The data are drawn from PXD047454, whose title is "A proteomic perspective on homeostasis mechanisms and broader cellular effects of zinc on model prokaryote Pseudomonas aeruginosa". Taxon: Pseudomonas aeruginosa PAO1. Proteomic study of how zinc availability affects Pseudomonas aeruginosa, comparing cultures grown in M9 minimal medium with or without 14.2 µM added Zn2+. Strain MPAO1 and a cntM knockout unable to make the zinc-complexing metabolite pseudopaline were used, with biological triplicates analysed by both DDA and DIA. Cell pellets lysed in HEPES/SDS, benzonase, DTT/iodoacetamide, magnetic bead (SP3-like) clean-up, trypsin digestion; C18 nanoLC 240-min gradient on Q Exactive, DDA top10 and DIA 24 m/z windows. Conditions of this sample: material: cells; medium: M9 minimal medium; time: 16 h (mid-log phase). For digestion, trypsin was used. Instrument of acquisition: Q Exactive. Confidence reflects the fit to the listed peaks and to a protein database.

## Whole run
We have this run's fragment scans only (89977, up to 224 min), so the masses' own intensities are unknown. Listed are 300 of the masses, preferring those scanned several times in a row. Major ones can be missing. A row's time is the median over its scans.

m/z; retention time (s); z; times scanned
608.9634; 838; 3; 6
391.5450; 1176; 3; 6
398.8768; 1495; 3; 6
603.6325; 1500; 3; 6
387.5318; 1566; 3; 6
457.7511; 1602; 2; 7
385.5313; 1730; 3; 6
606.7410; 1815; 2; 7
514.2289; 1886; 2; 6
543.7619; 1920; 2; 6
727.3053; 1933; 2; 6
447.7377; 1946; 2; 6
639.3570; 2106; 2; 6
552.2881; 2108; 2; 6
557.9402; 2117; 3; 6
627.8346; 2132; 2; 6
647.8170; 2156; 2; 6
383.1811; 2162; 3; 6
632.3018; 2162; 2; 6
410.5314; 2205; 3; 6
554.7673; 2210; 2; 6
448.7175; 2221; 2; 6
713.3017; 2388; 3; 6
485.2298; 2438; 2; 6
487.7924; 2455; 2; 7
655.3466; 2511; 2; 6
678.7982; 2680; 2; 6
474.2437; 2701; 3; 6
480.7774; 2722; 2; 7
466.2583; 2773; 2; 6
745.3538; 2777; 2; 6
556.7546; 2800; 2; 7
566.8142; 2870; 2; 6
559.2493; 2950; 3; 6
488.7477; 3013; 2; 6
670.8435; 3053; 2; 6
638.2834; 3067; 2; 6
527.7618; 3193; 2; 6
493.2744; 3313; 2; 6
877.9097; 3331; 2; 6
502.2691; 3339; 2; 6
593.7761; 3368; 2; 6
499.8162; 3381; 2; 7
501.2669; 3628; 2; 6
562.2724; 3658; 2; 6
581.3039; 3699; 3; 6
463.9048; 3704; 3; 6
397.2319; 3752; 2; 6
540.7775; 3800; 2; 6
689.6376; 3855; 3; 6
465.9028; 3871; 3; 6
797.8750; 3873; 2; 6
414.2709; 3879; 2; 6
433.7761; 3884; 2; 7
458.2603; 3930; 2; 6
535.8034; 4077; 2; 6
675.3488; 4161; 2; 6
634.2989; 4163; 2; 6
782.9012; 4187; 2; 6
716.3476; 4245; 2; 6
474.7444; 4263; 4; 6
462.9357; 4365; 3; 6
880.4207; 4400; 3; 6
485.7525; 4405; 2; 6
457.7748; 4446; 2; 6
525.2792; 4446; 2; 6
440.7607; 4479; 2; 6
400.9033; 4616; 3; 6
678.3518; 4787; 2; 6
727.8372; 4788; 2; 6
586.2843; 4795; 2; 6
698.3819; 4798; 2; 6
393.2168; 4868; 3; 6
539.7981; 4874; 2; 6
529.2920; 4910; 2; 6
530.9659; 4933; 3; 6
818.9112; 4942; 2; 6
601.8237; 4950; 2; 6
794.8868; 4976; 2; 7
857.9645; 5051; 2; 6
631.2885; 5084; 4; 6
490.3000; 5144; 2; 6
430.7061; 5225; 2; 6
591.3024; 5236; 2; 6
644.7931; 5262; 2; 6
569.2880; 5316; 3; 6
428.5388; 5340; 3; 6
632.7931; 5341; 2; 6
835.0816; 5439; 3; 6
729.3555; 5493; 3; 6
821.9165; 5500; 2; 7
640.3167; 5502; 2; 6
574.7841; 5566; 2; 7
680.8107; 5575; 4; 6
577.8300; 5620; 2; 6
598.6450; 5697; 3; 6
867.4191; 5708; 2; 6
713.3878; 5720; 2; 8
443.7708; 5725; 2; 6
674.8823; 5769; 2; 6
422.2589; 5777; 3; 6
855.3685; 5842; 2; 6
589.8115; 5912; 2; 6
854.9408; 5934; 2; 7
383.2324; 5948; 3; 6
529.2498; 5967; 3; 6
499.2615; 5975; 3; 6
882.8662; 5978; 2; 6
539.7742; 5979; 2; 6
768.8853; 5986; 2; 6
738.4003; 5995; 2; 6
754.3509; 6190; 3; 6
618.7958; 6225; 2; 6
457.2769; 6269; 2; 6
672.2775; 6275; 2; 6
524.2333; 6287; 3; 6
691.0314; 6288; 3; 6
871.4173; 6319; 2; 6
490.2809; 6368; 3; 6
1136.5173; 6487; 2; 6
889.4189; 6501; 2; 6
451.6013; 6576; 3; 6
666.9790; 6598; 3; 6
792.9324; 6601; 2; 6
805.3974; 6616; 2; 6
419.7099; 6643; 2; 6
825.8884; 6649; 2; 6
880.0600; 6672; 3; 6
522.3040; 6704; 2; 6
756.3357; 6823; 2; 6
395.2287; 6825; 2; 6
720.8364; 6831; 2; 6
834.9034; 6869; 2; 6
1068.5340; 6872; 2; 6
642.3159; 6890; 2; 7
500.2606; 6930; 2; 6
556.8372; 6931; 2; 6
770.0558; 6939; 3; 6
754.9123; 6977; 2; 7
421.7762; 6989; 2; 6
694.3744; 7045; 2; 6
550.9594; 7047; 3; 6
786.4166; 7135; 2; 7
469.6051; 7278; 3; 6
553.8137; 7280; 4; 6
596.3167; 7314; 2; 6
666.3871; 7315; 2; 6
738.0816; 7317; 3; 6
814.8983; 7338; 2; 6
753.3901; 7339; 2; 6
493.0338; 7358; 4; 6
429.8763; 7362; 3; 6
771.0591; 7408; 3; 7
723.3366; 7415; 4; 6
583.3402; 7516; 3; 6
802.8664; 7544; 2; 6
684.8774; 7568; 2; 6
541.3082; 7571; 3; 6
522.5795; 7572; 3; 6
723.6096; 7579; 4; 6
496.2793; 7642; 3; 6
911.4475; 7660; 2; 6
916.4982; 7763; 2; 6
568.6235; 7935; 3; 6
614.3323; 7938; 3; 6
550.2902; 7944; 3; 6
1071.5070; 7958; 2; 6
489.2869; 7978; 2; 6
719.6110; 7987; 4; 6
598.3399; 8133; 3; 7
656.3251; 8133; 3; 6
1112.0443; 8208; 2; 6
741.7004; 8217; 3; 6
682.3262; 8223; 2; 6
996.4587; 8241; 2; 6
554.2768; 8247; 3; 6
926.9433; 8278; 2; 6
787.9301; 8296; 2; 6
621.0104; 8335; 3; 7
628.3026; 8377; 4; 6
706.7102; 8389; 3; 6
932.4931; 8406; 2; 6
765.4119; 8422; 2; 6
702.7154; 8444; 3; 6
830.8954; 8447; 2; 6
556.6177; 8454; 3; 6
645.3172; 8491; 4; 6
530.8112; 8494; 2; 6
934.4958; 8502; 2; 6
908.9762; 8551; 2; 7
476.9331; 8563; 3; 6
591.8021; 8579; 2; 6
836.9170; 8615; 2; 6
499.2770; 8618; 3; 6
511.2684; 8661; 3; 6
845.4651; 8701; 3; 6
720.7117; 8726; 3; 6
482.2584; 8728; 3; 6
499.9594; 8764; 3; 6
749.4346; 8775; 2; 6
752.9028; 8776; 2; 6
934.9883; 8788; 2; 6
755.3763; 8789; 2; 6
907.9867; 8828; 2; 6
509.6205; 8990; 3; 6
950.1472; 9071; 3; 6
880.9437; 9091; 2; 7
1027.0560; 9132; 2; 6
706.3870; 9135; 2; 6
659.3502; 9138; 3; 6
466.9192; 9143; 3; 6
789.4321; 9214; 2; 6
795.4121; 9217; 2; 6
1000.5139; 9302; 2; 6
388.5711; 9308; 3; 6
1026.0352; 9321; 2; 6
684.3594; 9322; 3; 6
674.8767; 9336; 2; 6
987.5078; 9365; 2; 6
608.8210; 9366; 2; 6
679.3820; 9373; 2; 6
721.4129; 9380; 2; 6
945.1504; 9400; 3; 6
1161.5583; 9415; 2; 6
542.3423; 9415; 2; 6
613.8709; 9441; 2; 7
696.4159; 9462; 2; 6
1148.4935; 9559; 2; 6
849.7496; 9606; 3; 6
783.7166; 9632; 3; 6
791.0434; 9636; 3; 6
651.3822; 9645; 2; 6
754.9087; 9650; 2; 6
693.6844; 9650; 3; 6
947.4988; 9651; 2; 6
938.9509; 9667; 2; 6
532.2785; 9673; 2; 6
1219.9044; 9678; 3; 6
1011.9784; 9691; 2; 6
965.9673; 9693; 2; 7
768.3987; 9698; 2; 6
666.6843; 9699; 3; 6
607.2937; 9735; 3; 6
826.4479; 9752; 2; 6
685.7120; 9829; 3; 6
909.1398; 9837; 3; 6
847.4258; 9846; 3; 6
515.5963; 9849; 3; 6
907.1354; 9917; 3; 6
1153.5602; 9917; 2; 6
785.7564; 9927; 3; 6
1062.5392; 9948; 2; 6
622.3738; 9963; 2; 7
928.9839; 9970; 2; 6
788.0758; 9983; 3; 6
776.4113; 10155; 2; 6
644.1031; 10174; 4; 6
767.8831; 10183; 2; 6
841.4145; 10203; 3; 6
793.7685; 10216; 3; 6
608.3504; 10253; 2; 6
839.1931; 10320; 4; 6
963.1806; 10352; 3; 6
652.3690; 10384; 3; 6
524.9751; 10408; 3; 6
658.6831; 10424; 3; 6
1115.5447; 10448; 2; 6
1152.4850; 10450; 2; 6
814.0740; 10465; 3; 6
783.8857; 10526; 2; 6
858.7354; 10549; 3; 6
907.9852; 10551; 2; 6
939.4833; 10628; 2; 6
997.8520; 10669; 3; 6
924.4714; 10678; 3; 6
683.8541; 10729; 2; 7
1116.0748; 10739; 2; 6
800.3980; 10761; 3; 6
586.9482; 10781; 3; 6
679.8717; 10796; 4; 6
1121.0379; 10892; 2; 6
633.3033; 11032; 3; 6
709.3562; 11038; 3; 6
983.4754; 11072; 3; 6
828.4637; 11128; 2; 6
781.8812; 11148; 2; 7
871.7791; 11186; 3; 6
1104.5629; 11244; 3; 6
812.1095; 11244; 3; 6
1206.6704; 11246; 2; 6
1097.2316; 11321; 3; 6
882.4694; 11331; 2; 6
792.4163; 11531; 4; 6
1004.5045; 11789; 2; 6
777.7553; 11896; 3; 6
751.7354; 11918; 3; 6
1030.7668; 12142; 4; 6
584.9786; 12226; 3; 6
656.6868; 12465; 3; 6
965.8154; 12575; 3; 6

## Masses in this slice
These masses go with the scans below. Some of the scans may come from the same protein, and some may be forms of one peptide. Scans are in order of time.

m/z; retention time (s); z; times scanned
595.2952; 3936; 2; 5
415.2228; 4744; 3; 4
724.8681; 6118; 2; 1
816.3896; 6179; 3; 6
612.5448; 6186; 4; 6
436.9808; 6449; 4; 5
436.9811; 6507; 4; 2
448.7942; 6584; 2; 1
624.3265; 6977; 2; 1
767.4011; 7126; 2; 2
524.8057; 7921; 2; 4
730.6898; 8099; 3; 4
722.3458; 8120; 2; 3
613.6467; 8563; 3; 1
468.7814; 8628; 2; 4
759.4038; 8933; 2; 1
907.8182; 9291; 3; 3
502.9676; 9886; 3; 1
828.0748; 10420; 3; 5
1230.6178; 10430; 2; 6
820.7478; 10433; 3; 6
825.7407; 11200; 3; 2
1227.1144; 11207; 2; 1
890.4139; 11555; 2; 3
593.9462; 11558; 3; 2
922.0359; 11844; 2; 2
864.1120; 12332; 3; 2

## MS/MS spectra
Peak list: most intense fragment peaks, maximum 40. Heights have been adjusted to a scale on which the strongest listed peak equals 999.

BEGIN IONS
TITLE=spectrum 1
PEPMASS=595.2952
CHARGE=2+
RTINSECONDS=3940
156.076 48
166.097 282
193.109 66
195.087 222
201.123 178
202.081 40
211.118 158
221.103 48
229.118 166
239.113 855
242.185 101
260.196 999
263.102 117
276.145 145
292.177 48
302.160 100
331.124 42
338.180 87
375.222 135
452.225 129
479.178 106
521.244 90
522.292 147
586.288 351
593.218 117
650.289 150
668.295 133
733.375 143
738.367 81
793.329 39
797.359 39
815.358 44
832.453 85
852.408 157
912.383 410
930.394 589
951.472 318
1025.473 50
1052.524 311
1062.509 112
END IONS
Assignments: y2 at 260.196 | b2 at 239.113 | b8 at 930.394 | b8-H2O at 912.383 | prec-H2O++ at 586.288 | y8 at 951.472 | y9 at 1052.524 | internal TV at 201.123 | internal DI at 229.118 | a2 at 211.118 | y7 at 852.408 | b6-H2O at 650.289 | y4 at 522.292 | y3 at 375.222 | b6 at 668.295 | b4 at 452.225 | internal FD at 263.102 | internal SEFD at 479.178 | y2-H2O at 242.185 | b5-H2O at 521.244 | b3 at 338.180 | y6 at 738.367 | b9-H2O at 1025.473 | b2-H2O at 221.103 | b7 at 815.358 | internal NSE at 331.124 | internal NS at 202.081 | b7-H2O at 797.359
Proposed peptide: HTVNSEFDIK
Estimated confidence: almost certain, 99%
From: Glutaminase-asparaginase (ansB, Q9I407)

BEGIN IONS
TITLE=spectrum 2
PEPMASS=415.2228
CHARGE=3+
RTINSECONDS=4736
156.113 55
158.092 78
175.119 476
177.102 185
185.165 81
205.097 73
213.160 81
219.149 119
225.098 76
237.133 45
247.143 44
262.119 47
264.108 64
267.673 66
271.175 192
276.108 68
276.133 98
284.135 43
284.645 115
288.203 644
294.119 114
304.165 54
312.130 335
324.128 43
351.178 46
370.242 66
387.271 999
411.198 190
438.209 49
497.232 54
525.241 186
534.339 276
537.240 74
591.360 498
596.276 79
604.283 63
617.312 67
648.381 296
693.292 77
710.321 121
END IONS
Assignments: y3 at 387.271 | y2 at 288.203 | y5 at 591.360 | y1 at 175.119 | b3 at 312.130 | y6 at 648.381 | y4 at 534.339 | y2-NH3 at 271.175 | b4 at 411.198 | b5 at 525.241 | internal GF-CO at 177.102 | b8 at 710.321 | internal FV-CO at 219.149 | b3-H2O at 294.119 | internal VL at 213.160 | internal VL-CO at 185.165 | b6 at 596.276 | y1-NH3 at 158.092 | b8-NH3 at 693.292 | internal SH at 225.098 | internal GF at 205.097 | y4++ at 267.673 | y3-NH3 at 370.242 | internal GFV at 304.165 | internal SHVN at 438.209 | internal GGF at 262.119 | internal HVN at 351.178 | internal HV at 237.133 | internal FV at 247.143 | a3 at 284.135
Proposed peptide: SSHVNAGGFVLR
Estimated confidence: almost certain, 99%
From: Glutaminase-asparaginase (ansB, Q9I407)

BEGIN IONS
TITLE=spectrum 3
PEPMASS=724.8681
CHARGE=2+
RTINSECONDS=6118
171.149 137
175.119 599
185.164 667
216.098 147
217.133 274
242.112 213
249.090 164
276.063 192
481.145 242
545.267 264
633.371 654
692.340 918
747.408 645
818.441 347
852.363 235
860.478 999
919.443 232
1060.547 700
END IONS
Assignments: y10 at 1060.547 | y5 at 633.371 | y6 at 747.408 | y1 at 175.119 | y7 at 818.441 | b3 at 242.112
Proposed peptide: SGPFGGQANPYVVR
Estimated confidence: highly likely, 90%
From: Probable oxidoreductase (PA4621, Q9HVH0)

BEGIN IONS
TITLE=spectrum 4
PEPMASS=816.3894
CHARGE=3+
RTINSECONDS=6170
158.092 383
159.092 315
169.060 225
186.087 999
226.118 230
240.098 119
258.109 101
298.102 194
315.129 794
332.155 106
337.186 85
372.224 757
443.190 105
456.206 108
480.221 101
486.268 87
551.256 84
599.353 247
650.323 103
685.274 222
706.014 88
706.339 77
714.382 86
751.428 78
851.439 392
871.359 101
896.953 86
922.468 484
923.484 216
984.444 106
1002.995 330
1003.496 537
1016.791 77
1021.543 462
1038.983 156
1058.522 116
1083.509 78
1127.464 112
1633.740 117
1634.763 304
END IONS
Assignments: b2 at 186.087 | b3 at 315.129 | y3 at 372.224 | y17++ iso1 at 1003.496 | y8 at 922.468 | y9 at 1021.543 | y7 at 851.439 | a2 at 158.092 | y17++ at 1002.995 | imm. W at 159.092 | y5 at 599.353 | internal QP at 226.118 | b2-NH3 at 169.060 | b3-NH3 at 298.102 | internal EQ-H2O at 240.098 | b10 at 1127.464 | b4 at 443.190 | internal HDLN at 480.221 | internal EQ at 258.109 | y4 at 486.268 | y6 at 714.382 | y15++ at 896.953
Proposed peptide: NAEQPDDKNDWIVAHDLNPQK
Estimated confidence: almost certain, 99%
From: Glutaminase-asparaginase (ansB, Q9I407)

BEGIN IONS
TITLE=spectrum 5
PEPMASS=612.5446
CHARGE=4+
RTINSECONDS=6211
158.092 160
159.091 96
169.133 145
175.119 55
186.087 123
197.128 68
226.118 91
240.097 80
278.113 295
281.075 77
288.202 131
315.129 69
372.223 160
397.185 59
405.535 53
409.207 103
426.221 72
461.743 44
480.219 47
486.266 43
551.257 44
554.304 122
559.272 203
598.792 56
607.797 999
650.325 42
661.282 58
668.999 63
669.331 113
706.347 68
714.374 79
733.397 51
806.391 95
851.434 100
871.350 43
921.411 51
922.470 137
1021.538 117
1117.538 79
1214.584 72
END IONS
Same neutral mass as scan 4, at another charge. Shared peaks include scan 4's b2, b3, y3, y4, y6, y7, y8 and y9.
Assignments: y3 at 372.223 | a2 at 158.092 | y8 at 922.470 | b2 at 186.087 | y9 at 1021.538 | y17+++ iso1 at 669.331 | y7 at 851.434 | imm. W at 159.091 | y6 at 714.374 | y7++ at 426.221 | b3 at 315.129 | y17+++ at 668.999 | internal HDLN at 480.219 | y8++ at 461.743 | y4 at 486.266
Proposed peptide: NAEQPDDKNDWIVAHDLNPQK
Estimated confidence: highly likely, 90%
From: Glutaminase-asparaginase (ansB, Q9I407)

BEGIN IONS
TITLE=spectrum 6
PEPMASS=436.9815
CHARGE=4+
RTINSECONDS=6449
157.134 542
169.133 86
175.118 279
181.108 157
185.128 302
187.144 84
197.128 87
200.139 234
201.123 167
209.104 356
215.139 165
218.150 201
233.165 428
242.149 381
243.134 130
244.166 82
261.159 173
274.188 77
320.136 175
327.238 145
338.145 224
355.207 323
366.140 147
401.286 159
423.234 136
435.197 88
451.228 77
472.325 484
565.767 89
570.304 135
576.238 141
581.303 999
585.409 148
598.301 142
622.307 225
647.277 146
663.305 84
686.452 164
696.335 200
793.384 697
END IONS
Assignments: y5 at 581.303 | y7 at 793.384 | a2 at 157.134 | internal LF-CO at 233.165 | b3 at 242.149 | internal AH at 209.104 | y3 at 355.207 | b2 at 185.128 | y2-H2O at 200.139 | y11++ at 622.307 | internal EAH at 338.145 | y2 at 218.150 | y6 at 696.335 | internal EAH-H2O at 320.136 | internal LF at 261.159 | y2-NH3 at 201.123 | internal LE-CO at 215.139 | internal AH-CO at 181.108 | internal PDPEHA at 647.277 | internal PDPEH at 576.238 | internal LE at 243.134 | y10++ at 565.767 | internal EAHP at 435.197 | internal LEAH at 451.228
Proposed peptide: LAGLFLEAHPDPEHAK
Estimated confidence: almost certain, 99%
From: 2-dehydro-3-deoxyphosphooctonate aldolase (kdsA, Q9ZFK4)

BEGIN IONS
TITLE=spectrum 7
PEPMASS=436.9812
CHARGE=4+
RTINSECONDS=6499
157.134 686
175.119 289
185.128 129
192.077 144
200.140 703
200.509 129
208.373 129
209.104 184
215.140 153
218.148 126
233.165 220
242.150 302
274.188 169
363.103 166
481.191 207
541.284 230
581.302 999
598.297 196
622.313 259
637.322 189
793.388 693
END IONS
The same precursor as scan 6. Recurring here: scan 6's b2, b3, y2, y5, y7 and y11++.
Assignments: y5 at 581.302 | y2-H2O at 200.140 | y7 at 793.388 | a2 at 157.134 | b3 at 242.150 | y11++ at 622.313 | internal AH at 209.104 | b2 at 185.128 | y2 at 218.148
Proposed peptide: LAGLFLEAHPDPEHAK
Estimated confidence: highly likely, 90%
From: 2-dehydro-3-deoxyphosphooctonate aldolase (kdsA, Q9ZFK4)

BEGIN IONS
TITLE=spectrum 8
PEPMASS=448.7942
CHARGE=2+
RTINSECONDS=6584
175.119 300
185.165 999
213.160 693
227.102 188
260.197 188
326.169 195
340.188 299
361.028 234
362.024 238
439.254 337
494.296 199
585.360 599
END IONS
Assignments: a2 at 185.165 | b2 at 213.160 | y5 at 585.360 | internal LVPE at 439.254 | internal PEL at 340.188 | internal VPE at 326.169 | internal PE at 227.102
Proposed peptide: VLVPELVK
Estimated confidence: more likely than not, 65%
From: Probable oxidoreductase (PA4621, Q9HVH0), if the peptide is right

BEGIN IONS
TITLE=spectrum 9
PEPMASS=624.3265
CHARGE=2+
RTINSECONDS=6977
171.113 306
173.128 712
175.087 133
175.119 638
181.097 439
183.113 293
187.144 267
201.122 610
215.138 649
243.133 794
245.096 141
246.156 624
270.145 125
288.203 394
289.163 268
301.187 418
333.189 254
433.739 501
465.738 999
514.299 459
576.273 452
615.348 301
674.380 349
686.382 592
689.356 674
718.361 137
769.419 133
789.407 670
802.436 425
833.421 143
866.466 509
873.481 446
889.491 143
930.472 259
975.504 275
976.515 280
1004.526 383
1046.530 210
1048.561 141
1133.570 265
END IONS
Assignments: y8++ at 465.738 | y1 at 175.119 | y6 at 686.382 | y8-CH4SO++ at 433.739 | y4 at 514.299 | y2 at 288.203 | b2 at 171.113 | y5 at 615.348 | y8 at 930.472 | y7 at 833.421 | y7-CH4SO at 769.419 | internal ATP at 270.145
Proposed peptide: LGFPM(+15.99)ATPELR
Estimated confidence: almost certain, 99%
From: Glycine--tRNA ligase alpha subunit (glyQ, Q9I7B7)
Probably mixed in: LEMAILSQDAR, charge 2, m/z 623.83; its peaks: b2 at 243.133 | y2 at 246.156 | y5 at 576.273 | y6 at 689.356 | y8 at 873.481 | y9 at 1004.526 | y10 at 1133.570

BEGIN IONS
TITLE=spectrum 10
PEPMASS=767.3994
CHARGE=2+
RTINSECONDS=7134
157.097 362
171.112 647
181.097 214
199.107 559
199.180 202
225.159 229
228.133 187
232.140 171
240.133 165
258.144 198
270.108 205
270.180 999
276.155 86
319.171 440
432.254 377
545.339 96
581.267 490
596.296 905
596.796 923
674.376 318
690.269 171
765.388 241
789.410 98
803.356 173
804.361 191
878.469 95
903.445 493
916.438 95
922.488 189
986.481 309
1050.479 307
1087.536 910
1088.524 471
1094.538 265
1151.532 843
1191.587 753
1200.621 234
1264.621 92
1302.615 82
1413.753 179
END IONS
Assignments: b3 at 270.180 | y10-CH4SO at 1087.536 | y10 at 1151.532 | y8 at 903.445 | y3 at 319.171 | y4 at 432.254 | b2 at 157.097 | y6 at 674.376 | y9-CH4SO at 986.481 | y9 at 1050.479 | y11-CH4SO at 1200.621 | internal LSG at 258.144 | y2 at 232.140 | y7 at 789.410 | y5 at 545.339 | y11 at 1264.621
Proposed peptide: GVLITM(+15.99)NDEILSGR
Estimated confidence: almost certain, 99%
From: Glutaminase-asparaginase (ansB, Q9I407)
Probably mixed in: AAPTPGDYQELLEK, charge 2, m/z 766.38; its peaks: b3 at 240.133 | y2 at 276.155 | y7 at 922.488 | y9 at 1094.538 | y10 at 1191.587

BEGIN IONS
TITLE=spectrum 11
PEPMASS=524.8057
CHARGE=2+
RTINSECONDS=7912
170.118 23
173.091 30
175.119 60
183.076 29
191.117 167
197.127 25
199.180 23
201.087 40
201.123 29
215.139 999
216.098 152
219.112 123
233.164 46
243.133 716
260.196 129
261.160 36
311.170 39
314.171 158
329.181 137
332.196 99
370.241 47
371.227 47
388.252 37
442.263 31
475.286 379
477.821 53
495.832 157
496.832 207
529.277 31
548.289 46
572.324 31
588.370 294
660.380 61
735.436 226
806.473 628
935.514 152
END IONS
Assignments: a2 at 215.139 | b2 at 243.133 | y7 at 806.473 | y4 at 475.286 | y5 at 588.370 | y6 at 735.436 | internal AF-CO at 191.117 | b3 at 314.171 | y8 at 935.514 | internal SQ at 216.098 | internal LSQ at 329.181 | y2 at 260.196 | internal AF at 219.112 | internal AFL at 332.196 | y3-H2O at 370.241 | y3-NH3 at 371.227 | internal FL-CO at 233.164 | internal EA at 201.087 | internal LSQ-H2O at 311.170 | y3 at 388.252 | internal FL at 261.160 | internal LSQL at 442.263 | internal EA-CO at 173.091 | internal LS at 201.123 | internal EA-H2O at 183.076
Proposed peptide: LEAFLSQLK
Estimated confidence: almost certain, 99%
From: 2-dehydro-3-deoxyphosphooctonate aldolase (kdsA, Q9ZFK4)

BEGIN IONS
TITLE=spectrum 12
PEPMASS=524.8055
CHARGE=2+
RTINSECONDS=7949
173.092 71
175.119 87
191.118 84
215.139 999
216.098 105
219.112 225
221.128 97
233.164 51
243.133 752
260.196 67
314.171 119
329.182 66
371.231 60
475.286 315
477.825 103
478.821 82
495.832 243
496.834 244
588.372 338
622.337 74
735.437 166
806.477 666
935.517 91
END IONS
The same precursor as scan 11. The peaks in common include scan 11's b2, b3, y2, y4, y5, y6, y7 and y8.
Assignments: a2 at 215.139 | b2 at 243.133 | y7 at 806.477 | y5 at 588.372 | y4 at 475.286 | internal AF at 219.112 | y6 at 735.437 | b3 at 314.171 | internal SQ at 216.098 | y8 at 935.517 | internal AF-CO at 191.118 | y2 at 260.196 | internal LSQ at 329.182 | y3-NH3 at 371.231
Proposed peptide: LEAFLSQLK
Estimated confidence: almost certain, 99%
From: 2-dehydro-3-deoxyphosphooctonate aldolase (kdsA, Q9ZFK4)

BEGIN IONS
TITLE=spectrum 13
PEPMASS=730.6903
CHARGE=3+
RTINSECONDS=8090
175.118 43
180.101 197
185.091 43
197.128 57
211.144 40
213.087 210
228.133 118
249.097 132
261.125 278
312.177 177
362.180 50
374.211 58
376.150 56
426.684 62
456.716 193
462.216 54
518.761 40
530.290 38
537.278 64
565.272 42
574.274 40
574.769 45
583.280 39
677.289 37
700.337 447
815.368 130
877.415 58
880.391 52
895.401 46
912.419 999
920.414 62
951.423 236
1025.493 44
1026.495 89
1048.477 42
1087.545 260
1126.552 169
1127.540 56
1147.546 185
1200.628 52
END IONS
Assignments: y7 at 912.419 | y5 at 700.337 | b9 at 951.423 | internal PD at 213.087 | y7++ at 456.716 | b11-H2O at 1147.546 | y9 at 1126.552 | y6 at 815.368 | b2 at 228.133 | y4 at 537.278 | internal PDY at 376.150 | b8 at 880.391 | y7-NH3 at 895.401 | b11-NH3++ at 574.769 | y8 at 1025.493 | y1 at 175.118 | internal PD-CO at 185.091 | b11-H2O++ at 574.274 | internal LP at 211.144 | b11++ at 583.280
Proposed peptide: VQTEHNGNALTLPDYFTNR
Estimated confidence: almost certain, 99%
From: Sodium/proline symporter (putP, Q9I5F5)

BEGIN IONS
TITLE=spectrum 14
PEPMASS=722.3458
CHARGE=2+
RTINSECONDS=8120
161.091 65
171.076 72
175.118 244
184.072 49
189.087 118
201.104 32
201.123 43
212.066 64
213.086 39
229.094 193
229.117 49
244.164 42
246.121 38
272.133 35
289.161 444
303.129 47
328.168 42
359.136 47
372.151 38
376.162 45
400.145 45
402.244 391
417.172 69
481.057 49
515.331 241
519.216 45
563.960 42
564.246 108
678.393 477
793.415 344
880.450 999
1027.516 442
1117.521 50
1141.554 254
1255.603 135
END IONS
Assignments: y8 at 880.450 | y6 at 678.393 | y3 at 289.161 | y9 at 1027.516 | y4 at 402.244 | y7 at 793.415 | y10 at 1141.554 | y1 at 175.118 | y5 at 515.331 | internal NN at 229.094 | y11 at 1255.603 | b2 at 189.087 | b5 at 564.246 | b2-H2O at 171.076 | b4 at 417.172 | a2 at 161.091 | b3 at 303.129 | b4-NH3 at 400.145 | internal NNF at 376.162 | y3-NH3 at 272.133
Proposed peptide: STNNFSDYILGGR
Estimated confidence: almost certain, 99%
From: Sodium/proline symporter (putP, Q9I5F5)

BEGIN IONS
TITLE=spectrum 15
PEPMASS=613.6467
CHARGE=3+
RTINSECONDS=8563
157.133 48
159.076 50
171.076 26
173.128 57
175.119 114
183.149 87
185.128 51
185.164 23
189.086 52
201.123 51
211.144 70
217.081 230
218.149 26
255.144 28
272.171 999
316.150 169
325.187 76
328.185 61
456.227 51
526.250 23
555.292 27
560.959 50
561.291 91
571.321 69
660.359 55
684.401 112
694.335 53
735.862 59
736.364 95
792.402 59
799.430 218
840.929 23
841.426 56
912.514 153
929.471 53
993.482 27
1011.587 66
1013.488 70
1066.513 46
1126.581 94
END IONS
Assignments: -
Proposed peptide: unassigned
Some peaks fit a peptide that may have been co-isolated: TDVLDLAIDPR, charge 2, m/z 614.33; its peaks: y1 at 175.119 | b2 at 217.081 | y2 at 272.171 | b3 at 316.150 | y5 at 571.321 | y6 at 684.401 | y7 at 799.430 | y8 at 912.514 | y9 at 1011.587

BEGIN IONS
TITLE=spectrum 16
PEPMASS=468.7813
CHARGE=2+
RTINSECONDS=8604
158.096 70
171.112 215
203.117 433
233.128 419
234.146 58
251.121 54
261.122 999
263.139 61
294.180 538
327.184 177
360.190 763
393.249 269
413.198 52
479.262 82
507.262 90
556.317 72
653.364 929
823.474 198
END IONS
Assignments: internal PY at 261.122 | y5 at 653.364 | internal PYV at 360.190 | y2 at 294.180 | internal PY-CO at 233.128 | y3 at 393.249 | b2 at 171.112 | y7 at 823.474 | y5++ at 327.184 | internal PYVF at 507.262 | y4 at 556.317 | internal YV at 263.139
Proposed peptide: LGIPYVFK
Estimated confidence: almost certain, 99%
From: 2-dehydro-3-deoxyphosphooctonate aldolase (kdsA, Q9ZFK4)

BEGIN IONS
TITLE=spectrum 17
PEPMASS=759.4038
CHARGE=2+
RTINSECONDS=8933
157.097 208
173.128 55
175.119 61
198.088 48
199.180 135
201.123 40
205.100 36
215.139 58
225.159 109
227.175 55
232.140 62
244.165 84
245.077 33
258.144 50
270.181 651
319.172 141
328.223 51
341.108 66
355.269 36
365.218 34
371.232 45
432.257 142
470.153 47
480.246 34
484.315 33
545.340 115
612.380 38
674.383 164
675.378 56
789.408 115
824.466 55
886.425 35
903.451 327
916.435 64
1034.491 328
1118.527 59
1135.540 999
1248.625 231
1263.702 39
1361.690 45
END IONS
Against scan 10, this peptide measures about 15.99 Da lighter. Recurring here: that scan's b3, y2, y3, y4, y5, y6, y7 and y8. Shifted by that mass: scan 10's y9 to 1034.491, y10 to 1135.540, y11 to 1248.625.
Assignments: y10 at 1135.540 | b3 at 270.181 | y9 at 1034.491 | y8 at 903.451 | y11 at 1248.625 | b2 at 157.097 | y6 at 674.383 | y4 at 432.257 | y3 at 319.172 | internal LI-CO at 199.180 | y7 at 789.408 | y5 at 545.340 | y2 at 232.140 | y1 at 175.119 | internal IT at 215.139 | internal LS-CO at 173.128 | internal LI at 227.175 | internal LIT at 328.223 | internal LSG at 258.144 | internal LS at 201.123 | y8-NH3 at 886.425 | b5 at 484.315 | internal DE at 245.077
Proposed peptide: GVLITMNDEILSGR
Estimated confidence: almost certain, 99%
From: Glutaminase-asparaginase (ansB, Q9I407)

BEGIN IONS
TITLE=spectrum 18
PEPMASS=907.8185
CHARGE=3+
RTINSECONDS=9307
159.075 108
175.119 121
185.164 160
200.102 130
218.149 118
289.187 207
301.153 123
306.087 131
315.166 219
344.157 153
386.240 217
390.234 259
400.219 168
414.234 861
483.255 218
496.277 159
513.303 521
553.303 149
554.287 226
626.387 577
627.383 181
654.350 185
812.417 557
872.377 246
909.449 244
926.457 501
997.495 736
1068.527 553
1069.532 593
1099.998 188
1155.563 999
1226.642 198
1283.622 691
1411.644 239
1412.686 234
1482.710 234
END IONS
Assignments: y12 at 1155.563 | b4 at 414.234 | y10 at 997.495 | y14 at 1283.622 | y11 iso1 at 1069.532 | b6 at 626.387 | y8 at 812.417 | y11 at 1068.527 | b5 at 513.303 | y9 at 926.457 | y4 at 390.234 | y17 at 1482.710 | b3 at 315.166 | a4 at 386.240 | y3 at 289.187 | y6 at 654.350 | internal SNVV at 400.219 | b5-NH3 at 496.277 | internal SAAN at 344.157 | y5 at 553.303 | internal AGA at 200.102 | internal SNV at 301.153 | y2 at 218.149 | internal TG at 159.075
Proposed peptide: LSNVVILATGGTIAGAGASAANSATYTAAK
Estimated confidence: almost certain, 99%
From: Glutaminase-asparaginase (ansB, Q9I407)

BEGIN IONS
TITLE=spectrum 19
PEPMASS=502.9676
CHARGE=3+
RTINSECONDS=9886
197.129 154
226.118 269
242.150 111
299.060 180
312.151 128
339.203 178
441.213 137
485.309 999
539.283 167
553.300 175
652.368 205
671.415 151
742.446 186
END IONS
Assignments: y4 at 485.309 | internal PQ at 226.118 | b6 at 652.368 | y7 at 742.446 | internal PQL at 339.203 | internal PVDQL at 553.300 | b5 at 539.283 | b2 at 197.129 | y6 at 671.415 | internal QL at 242.150
Proposed peptide: VPVDQLLASVPQLK
Estimated confidence: highly likely, 90%
From: Glutaminase-asparaginase (ansB, Q9I407)

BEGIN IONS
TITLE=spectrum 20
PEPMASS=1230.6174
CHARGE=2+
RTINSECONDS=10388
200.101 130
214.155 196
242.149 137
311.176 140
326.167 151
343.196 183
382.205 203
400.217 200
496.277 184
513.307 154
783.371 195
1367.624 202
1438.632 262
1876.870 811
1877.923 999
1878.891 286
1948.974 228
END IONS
Assignments: y17 at 1876.870 | y13 at 1438.632 | b4-H2O at 382.205 | y12 at 1367.624 | b4 at 400.217 | a2 at 214.155 | b5-NH3 at 496.277 | internal SALA at 343.196 | b5 at 513.307 | internal PVE at 326.167 | b3-H2O at 311.176 | b2 at 242.149
Proposed peptide: QISALAPVEIAYSYGNVSDTAYK
Estimated confidence: highly likely, 90%
From: Glutaminase-asparaginase (ansB, Q9I407)

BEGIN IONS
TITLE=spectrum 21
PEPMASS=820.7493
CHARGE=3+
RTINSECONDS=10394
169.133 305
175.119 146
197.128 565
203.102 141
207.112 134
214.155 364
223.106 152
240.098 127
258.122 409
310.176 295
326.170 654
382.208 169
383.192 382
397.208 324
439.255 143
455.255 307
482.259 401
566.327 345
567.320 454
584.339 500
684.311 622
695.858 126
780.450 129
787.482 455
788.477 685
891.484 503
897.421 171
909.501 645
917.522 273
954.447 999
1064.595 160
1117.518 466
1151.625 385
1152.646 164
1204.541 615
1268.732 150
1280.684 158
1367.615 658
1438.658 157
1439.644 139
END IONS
Assignments: y9 at 954.447 | y12 at 1367.615 | internal PVE at 326.170 | b9 at 909.501 | y6 at 684.311 | y11 at 1204.541 | internal PV at 197.128 | b9-H2O at 891.484 | b6 at 584.339 | y10 at 1117.518 | b6-NH3 at 567.320 | y4 at 482.259 | b4-NH3 at 383.192 | a2 at 214.155 | b6-H2O at 566.327 | internal APVE at 397.208 | internal PV-CO at 169.133 | y2 at 310.176 | y8 at 897.421 | b4-H2O at 382.208 | y13 at 1438.658 | internal PVEI at 439.255 | b8 at 780.450
Proposed peptide: QISALAPVEIAYSYGNVSDTAYK
Estimated confidence: almost certain, 99%
From: Glutaminase-asparaginase (ansB, Q9I407)

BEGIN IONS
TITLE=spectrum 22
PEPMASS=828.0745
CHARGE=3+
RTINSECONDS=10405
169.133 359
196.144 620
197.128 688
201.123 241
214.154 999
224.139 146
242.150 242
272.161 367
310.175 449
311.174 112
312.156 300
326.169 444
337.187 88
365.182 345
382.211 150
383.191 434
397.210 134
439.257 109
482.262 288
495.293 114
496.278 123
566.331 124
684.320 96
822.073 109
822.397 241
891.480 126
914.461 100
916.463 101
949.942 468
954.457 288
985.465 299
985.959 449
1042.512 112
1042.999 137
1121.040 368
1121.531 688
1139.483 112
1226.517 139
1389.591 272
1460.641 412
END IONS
Assignments: -
Proposed peptide: unassigned

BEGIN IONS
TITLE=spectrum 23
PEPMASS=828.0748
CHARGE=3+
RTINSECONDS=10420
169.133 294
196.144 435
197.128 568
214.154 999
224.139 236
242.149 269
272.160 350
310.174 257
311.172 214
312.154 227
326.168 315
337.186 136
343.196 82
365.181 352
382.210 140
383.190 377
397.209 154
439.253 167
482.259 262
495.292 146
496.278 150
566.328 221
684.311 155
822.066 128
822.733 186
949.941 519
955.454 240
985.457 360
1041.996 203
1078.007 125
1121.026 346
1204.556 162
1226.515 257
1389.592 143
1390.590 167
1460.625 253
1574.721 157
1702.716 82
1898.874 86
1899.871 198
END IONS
Assignments: a2 at 214.154 | internal PV at 197.128 | y17++ at 949.941 | b4-NH3 at 383.190 | y18++ at 985.457 | internal ISA at 272.160 | y21++ at 1121.026 | internal PVE at 326.168 | internal PV-CO at 169.133 | b2 at 242.149 | y4 at 482.259 | y2 at 310.174 | y11 at 1226.515 | y13 at 1460.625 | b2-H2O at 224.139 | b3-NH3 at 312.154 | b6-H2O at 566.328 | b3-H2O at 311.172 | y19++ at 1041.996 | y12 iso1 at 1390.590 | internal PVEI at 439.253 | internal APVE at 397.209 | b5-NH3 at 496.278 | b5-H2O at 495.292 | y12 at 1389.592 | b4-H2O at 382.210 | prec-H2O+++ at 822.066 | y17 at 1898.874 | internal SALA at 343.196
Proposed peptide: QISALAPVEIAYSYGNVSDTAYK and a sodium ion in place of a proton (+21.982 Da), position not fixed by the fragments
Estimated confidence: about even, 40%
From: Glutaminase-asparaginase (ansB, Q9I407), if the peptide is right

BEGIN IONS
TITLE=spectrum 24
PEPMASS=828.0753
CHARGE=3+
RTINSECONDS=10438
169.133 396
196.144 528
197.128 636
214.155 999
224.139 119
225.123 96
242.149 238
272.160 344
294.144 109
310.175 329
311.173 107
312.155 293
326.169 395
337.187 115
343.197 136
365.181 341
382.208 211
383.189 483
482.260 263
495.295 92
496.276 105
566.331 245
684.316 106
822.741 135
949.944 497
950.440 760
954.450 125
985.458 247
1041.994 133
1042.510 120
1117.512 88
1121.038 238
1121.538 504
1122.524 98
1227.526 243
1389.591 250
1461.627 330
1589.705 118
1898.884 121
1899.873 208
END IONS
Assignments: a2 at 214.155 | y17++ iso1 at 950.440 | internal PV at 197.128 | y21++ iso1 at 1121.538 | y17++ at 949.944 | b4-NH3 at 383.189 | internal PV-CO at 169.133 | internal ISA at 272.160 | y2 at 310.175 | b3-NH3 at 312.155 | y4 at 482.260 | y18++ at 985.458 | b6-H2O at 566.331 | y21++ at 1121.038 | b2 at 242.149 | b4-H2O at 382.208 | y17 iso1 at 1899.873 | internal SALA at 343.197 | y19++ at 1041.994 | y9 at 954.450 | y17 at 1898.884 | b2-H2O at 224.139 | b3-H2O at 311.173 | y6 at 684.316 | b5-NH3 at 496.276 | b2-NH3 at 225.123 | b5-H2O at 495.295 | y10 at 1117.512
Proposed peptide: QISALAPVEIAYSYGNVSDTAYK, carrying a sodium ion in place of a proton (+21.982 Da) at an undetermined site
Estimated confidence: about even, 40%
From: Glutaminase-asparaginase (ansB, Q9I407), if the peptide is right

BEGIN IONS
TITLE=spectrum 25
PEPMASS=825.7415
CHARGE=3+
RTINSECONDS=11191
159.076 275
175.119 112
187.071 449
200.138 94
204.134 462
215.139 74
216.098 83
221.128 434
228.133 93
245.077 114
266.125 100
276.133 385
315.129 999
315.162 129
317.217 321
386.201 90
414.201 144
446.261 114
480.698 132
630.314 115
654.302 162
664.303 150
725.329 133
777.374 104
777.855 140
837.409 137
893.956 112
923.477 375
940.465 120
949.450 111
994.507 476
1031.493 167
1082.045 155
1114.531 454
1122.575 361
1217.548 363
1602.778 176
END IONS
Assignments: b3 at 315.129 | y2 at 204.134 | b2 at 187.071 | internal FQ at 276.133 | y3 at 317.217 | a2 at 159.076 | y14 at 1602.778 | y18++ at 1031.493 | b4 at 414.201 | y15++ at 837.409 | y4 at 446.261 | y16++ at 893.956 | y17-NH3++ at 949.450 | internal QV-CO at 200.138 | internal QV at 228.133 | a4 at 386.201 | internal TN at 216.098
Proposed peptide: GEQVFQIASESFTNENLLELGK + a sodium ion in place of a proton (+21.982 Da) (site open)
Estimated confidence: about even, 40%
From: Glutaminase-asparaginase (ansB, Q9I407), if the peptide is right

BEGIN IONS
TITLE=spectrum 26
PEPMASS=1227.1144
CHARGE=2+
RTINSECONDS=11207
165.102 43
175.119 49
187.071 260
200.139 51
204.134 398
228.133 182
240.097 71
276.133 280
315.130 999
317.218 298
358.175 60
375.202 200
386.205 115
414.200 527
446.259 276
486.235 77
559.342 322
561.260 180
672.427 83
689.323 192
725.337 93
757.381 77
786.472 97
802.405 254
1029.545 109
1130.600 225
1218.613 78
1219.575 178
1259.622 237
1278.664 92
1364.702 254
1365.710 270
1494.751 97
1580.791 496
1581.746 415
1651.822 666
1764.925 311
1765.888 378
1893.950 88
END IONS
Assignments: b3 at 315.130 | y15 at 1651.822 | b4 at 414.200 | y14 at 1580.791 | y2 at 204.134 | y5 at 559.342 | y16 at 1764.925 | y3 at 317.218 | internal FQ at 276.133 | y4 at 446.259 | y12 iso1 at 1365.710 | b2 at 187.071 | b7 at 802.405 | y12 at 1364.702 | y10 at 1130.600 | internal QVF at 375.202 | b6 at 689.323 | internal QV at 228.133 | b5 at 561.260 | a4 at 386.205 | y9 at 1029.545 | y7 at 786.472 | y6 at 672.427 | prec-NH3++ at 1218.613 | internal QV-CO at 200.139
Proposed peptide: GEQVFQIASESFTNENLLELGK
Estimated confidence: almost certain, 99%
From: Glutaminase-asparaginase (ansB, Q9I407)

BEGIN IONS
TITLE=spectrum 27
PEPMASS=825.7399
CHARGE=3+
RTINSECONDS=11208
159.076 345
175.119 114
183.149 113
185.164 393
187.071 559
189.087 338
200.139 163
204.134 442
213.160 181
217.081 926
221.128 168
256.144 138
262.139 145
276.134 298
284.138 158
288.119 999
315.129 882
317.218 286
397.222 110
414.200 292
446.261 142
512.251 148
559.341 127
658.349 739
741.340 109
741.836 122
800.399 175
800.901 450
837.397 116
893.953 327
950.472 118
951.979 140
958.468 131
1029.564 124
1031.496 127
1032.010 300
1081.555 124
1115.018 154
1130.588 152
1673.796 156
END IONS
Relative to scan 26, this peptide measures about 21.98 Da heavier. Shared peaks include scan 26's b3, b4, y2, y3, y4, y5, y9 and y10. Moved by the same mass: scan 26's y15 to 1673.796.
Assignments: b3 at 315.129 | b2 at 187.071 | y2 at 204.134 | a2 at 159.076 | y16++ at 893.953 | b4 at 414.200 | y3 at 317.218 | y15 at 1673.796 | y10 at 1130.588 | y4 at 446.261 | y5 at 559.341 | y18++ at 1031.496 | y9 at 1029.564 | y15++ at 837.397
Proposed peptide: GEQVFQIASESFTNENLLELGK plus a sodium ion in place of a proton (+21.982 Da), site not determined
Estimated confidence: highly likely, 90%
From: Glutaminase-asparaginase (ansB, Q9I407)

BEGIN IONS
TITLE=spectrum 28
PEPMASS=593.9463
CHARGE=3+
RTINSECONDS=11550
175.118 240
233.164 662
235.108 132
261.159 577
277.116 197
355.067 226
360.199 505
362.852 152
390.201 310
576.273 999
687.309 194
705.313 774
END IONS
Assignments: y5 at 576.273 | y6 at 705.313 | a2 at 233.164 | b2 at 261.159 | y3 at 360.199 | b3 at 390.201 | y1 at 175.118 | internal FE at 277.116 | y6-H2O at 687.309
Proposed peptide: LFELFDFYESEANR
Estimated confidence: highly likely, 90%
From: Glycine--tRNA ligase alpha subunit (glyQ, Q9I7B7)

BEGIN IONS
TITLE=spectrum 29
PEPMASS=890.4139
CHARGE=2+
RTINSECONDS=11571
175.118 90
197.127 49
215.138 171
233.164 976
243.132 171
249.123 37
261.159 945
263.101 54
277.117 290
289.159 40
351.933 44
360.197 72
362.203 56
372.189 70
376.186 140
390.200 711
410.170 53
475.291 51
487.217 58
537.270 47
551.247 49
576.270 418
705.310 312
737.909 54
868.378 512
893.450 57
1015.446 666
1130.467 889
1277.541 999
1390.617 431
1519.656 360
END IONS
Same neutral mass as scan 28, at another charge and at about the same time. The peaks in common include that scan's b2, b3, y1, y3, y5 and y6.
Assignments: y10 at 1277.541 | a2 at 233.164 | b2 at 261.159 | y9 at 1130.467 | b3 at 390.200 | y8 at 1015.446 | y7 at 868.378 | y11 at 1390.617 | y5 at 576.270 | y12 at 1519.656 | y6 at 705.310 | internal FE at 277.117 | internal EL-CO at 215.138 | internal EL at 243.132 | internal LFD at 376.186 | y1 at 175.118 | y3 at 360.197 | b3-H2O at 372.189 | a3 at 362.203 | internal FD at 263.101 | internal FDF at 410.170 | internal FELF at 537.270 | y2 at 289.159 | internal FE-CO at 249.123
Proposed peptide: LFELFDFYESEANR
Estimated confidence: almost certain, 99%
From: Glycine--tRNA ligase alpha subunit (glyQ, Q9I7B7)

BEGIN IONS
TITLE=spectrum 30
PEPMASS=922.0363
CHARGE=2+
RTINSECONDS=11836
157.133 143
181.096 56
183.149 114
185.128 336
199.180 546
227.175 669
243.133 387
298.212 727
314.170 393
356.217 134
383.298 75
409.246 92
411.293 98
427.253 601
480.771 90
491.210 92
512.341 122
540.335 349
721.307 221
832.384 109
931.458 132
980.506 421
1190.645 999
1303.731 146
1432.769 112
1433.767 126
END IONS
Assignments: y10 at 1190.645 | b3 at 298.212 | b2 at 227.175 | internal IALE at 427.253 | a2 at 199.180 | y8 at 980.506 | internal ALE at 314.170 | internal LE at 243.133 | b5 at 540.335 | internal IA at 185.128 | y11 at 1303.731 | internal IA-CO at 157.133 | internal LEL at 356.217 | y12 iso1 at 1433.767 | a5 at 512.341 | y12 at 1432.769 | b4 at 411.293 | internal PLPT at 409.246 | internal PTYE at 491.210 | a4 at 383.298
Proposed peptide: LIALELPLPTYEMVLK
Estimated confidence: highly likely, 90%
From: Glycine--tRNA ligase alpha subunit (glyQ, Q9I7B7)

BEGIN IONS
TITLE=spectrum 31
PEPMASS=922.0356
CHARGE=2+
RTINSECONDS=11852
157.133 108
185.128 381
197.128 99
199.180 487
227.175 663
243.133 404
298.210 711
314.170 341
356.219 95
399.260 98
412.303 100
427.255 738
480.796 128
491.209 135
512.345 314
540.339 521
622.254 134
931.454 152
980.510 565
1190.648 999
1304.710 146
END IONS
The same precursor as scan 30 and at about the same time. Shared peaks include scan 30's b2, b3, b5, y8 and y10.
Assignments: y10 at 1190.648 | internal IALE at 427.255 | b3 at 298.210 | b2 at 227.175 | y8 at 980.510 | b5 at 540.339 | a2 at 199.180 | internal LE at 243.133 | internal IA at 185.128 | internal ALE at 314.170 | a5 at 512.345 | internal PTYE at 491.209 | internal PTYEM at 622.254 | internal IA-CO at 157.133 | internal LEL at 356.219
Proposed peptide: LIALELPLPTYEMVLK
Estimated confidence: highly likely, 90%
From: Glycine--tRNA ligase alpha subunit (glyQ, Q9I7B7)

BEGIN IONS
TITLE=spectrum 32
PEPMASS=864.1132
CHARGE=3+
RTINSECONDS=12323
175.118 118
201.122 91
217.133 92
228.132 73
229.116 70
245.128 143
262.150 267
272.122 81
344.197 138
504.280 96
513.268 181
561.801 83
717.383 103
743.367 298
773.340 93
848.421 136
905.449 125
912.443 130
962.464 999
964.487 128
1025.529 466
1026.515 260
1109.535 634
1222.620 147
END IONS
Assignments: y9 at 962.464 | y10 at 1109.535 | b10 at 1025.529 | y2 at 262.150 | b5 at 513.268 | y11 at 1222.620 | y2-NH3 at 245.128 | internal PFV at 344.197 | y7 at 848.421 | b9 at 912.443 | y8 at 905.449 | y1 at 175.118 | y6 at 717.383 | y4 at 504.280 | internal DI-CO at 201.122 | b3 at 272.122 | internal DI at 229.116
Proposed peptide: VGDIQIGNDLPFVLFGGMNVLESR
Estimated confidence: almost certain, 99%
From: 2-dehydro-3-deoxyphosphooctonate aldolase (kdsA, Q9ZFK4)

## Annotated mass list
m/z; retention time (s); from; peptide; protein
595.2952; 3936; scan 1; HTVNSEFDIK; ansB
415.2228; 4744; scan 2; SSHVNAGGFVLR; ansB
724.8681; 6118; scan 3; SGPFGGQANPYVVR; Probable oxidoreductase (Q9HVH0)
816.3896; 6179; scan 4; NAEQPDDKNDWIVAHDLNPQK; ansB
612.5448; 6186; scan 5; NAEQPDDKNDWIVAHDLNPQK; ansB
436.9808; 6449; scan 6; LAGLFLEAHPDPEHAK; kdsA
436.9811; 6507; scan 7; LAGLFLEAHPDPEHAK; kdsA
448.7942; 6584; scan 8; VLVPELVK (uncertain); Probable oxidoreductase (Q9HVH0), if the peptide is right
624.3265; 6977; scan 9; LGFPM(+15.99)ATPELR; glyQ
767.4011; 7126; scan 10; GVLITM(+15.99)NDEILSGR; ansB
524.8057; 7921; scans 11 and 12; LEAFLSQLK; kdsA
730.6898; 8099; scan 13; VQTEHNGNALTLPDYFTNR; putP
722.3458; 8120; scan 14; STNNFSDYILGGR; putP
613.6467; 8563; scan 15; unknown; -
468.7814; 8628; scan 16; LGIPYVFK; kdsA
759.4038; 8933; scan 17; GVLITMNDEILSGR; ansB
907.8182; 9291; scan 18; LSNVVILATGGTIAGAGASAANSATYTAAK; ansB
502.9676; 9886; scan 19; VPVDQLLASVPQLK; ansB
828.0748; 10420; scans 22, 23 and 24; QISALAPVEIAYSYGNVSDTAYK + a sodium ion in place of a proton (+21.982 Da) (site open) (only a guess); ansB, if the peptide is right
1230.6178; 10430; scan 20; QISALAPVEIAYSYGNVSDTAYK; ansB
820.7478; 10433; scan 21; QISALAPVEIAYSYGNVSDTAYK; ansB
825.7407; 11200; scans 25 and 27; GEQVFQIASESFTNENLLELGK + a sodium ion in place of a proton (+21.982 Da) (site open); ansB
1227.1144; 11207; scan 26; GEQVFQIASESFTNENLLELGK; ansB
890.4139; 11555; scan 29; LFELFDFYESEANR; glyQ
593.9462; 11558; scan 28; LFELFDFYESEANR; glyQ
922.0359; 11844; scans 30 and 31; LIALELPLPTYEMVLK; glyQ
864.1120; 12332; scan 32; VGDIQIGNDLPFVLFGGMNVLESR; kdsA

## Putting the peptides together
- Scans 1, 2, 4, 5, 10, 17, 18, 19, 20, 21, 26 and 27: 8 peptides of Glutaminase-asparaginase (ansB, Q9I407). These scans cover residues 34-77, 84-105, 181-194, 232-264 and 305-337 of its 362 residues. Scans 23, 24 and 25 may belong here too.
- Scans 6, 7, 11, 12, 16 and 32: 4 peptides of 2-dehydro-3-deoxyphosphooctonate aldolase (kdsA, Q9ZFK4). These scans cover residues 8-31, 48-55, 231-246 and 258-266 of its 281 residues.
- Scans 9, 28, 29, 30 and 31: 3 peptides of Glycine--tRNA ligase alpha subunit (glyQ, Q9I7B7). These scans cover residues 221-250 and 294-304 of its 315 residues.
- Scans 13 and 14: 2 peptides of Sodium/proline symporter (putP, Q9I5F5). These scans cover residues 28-40 and 99-117 of its 506 residues.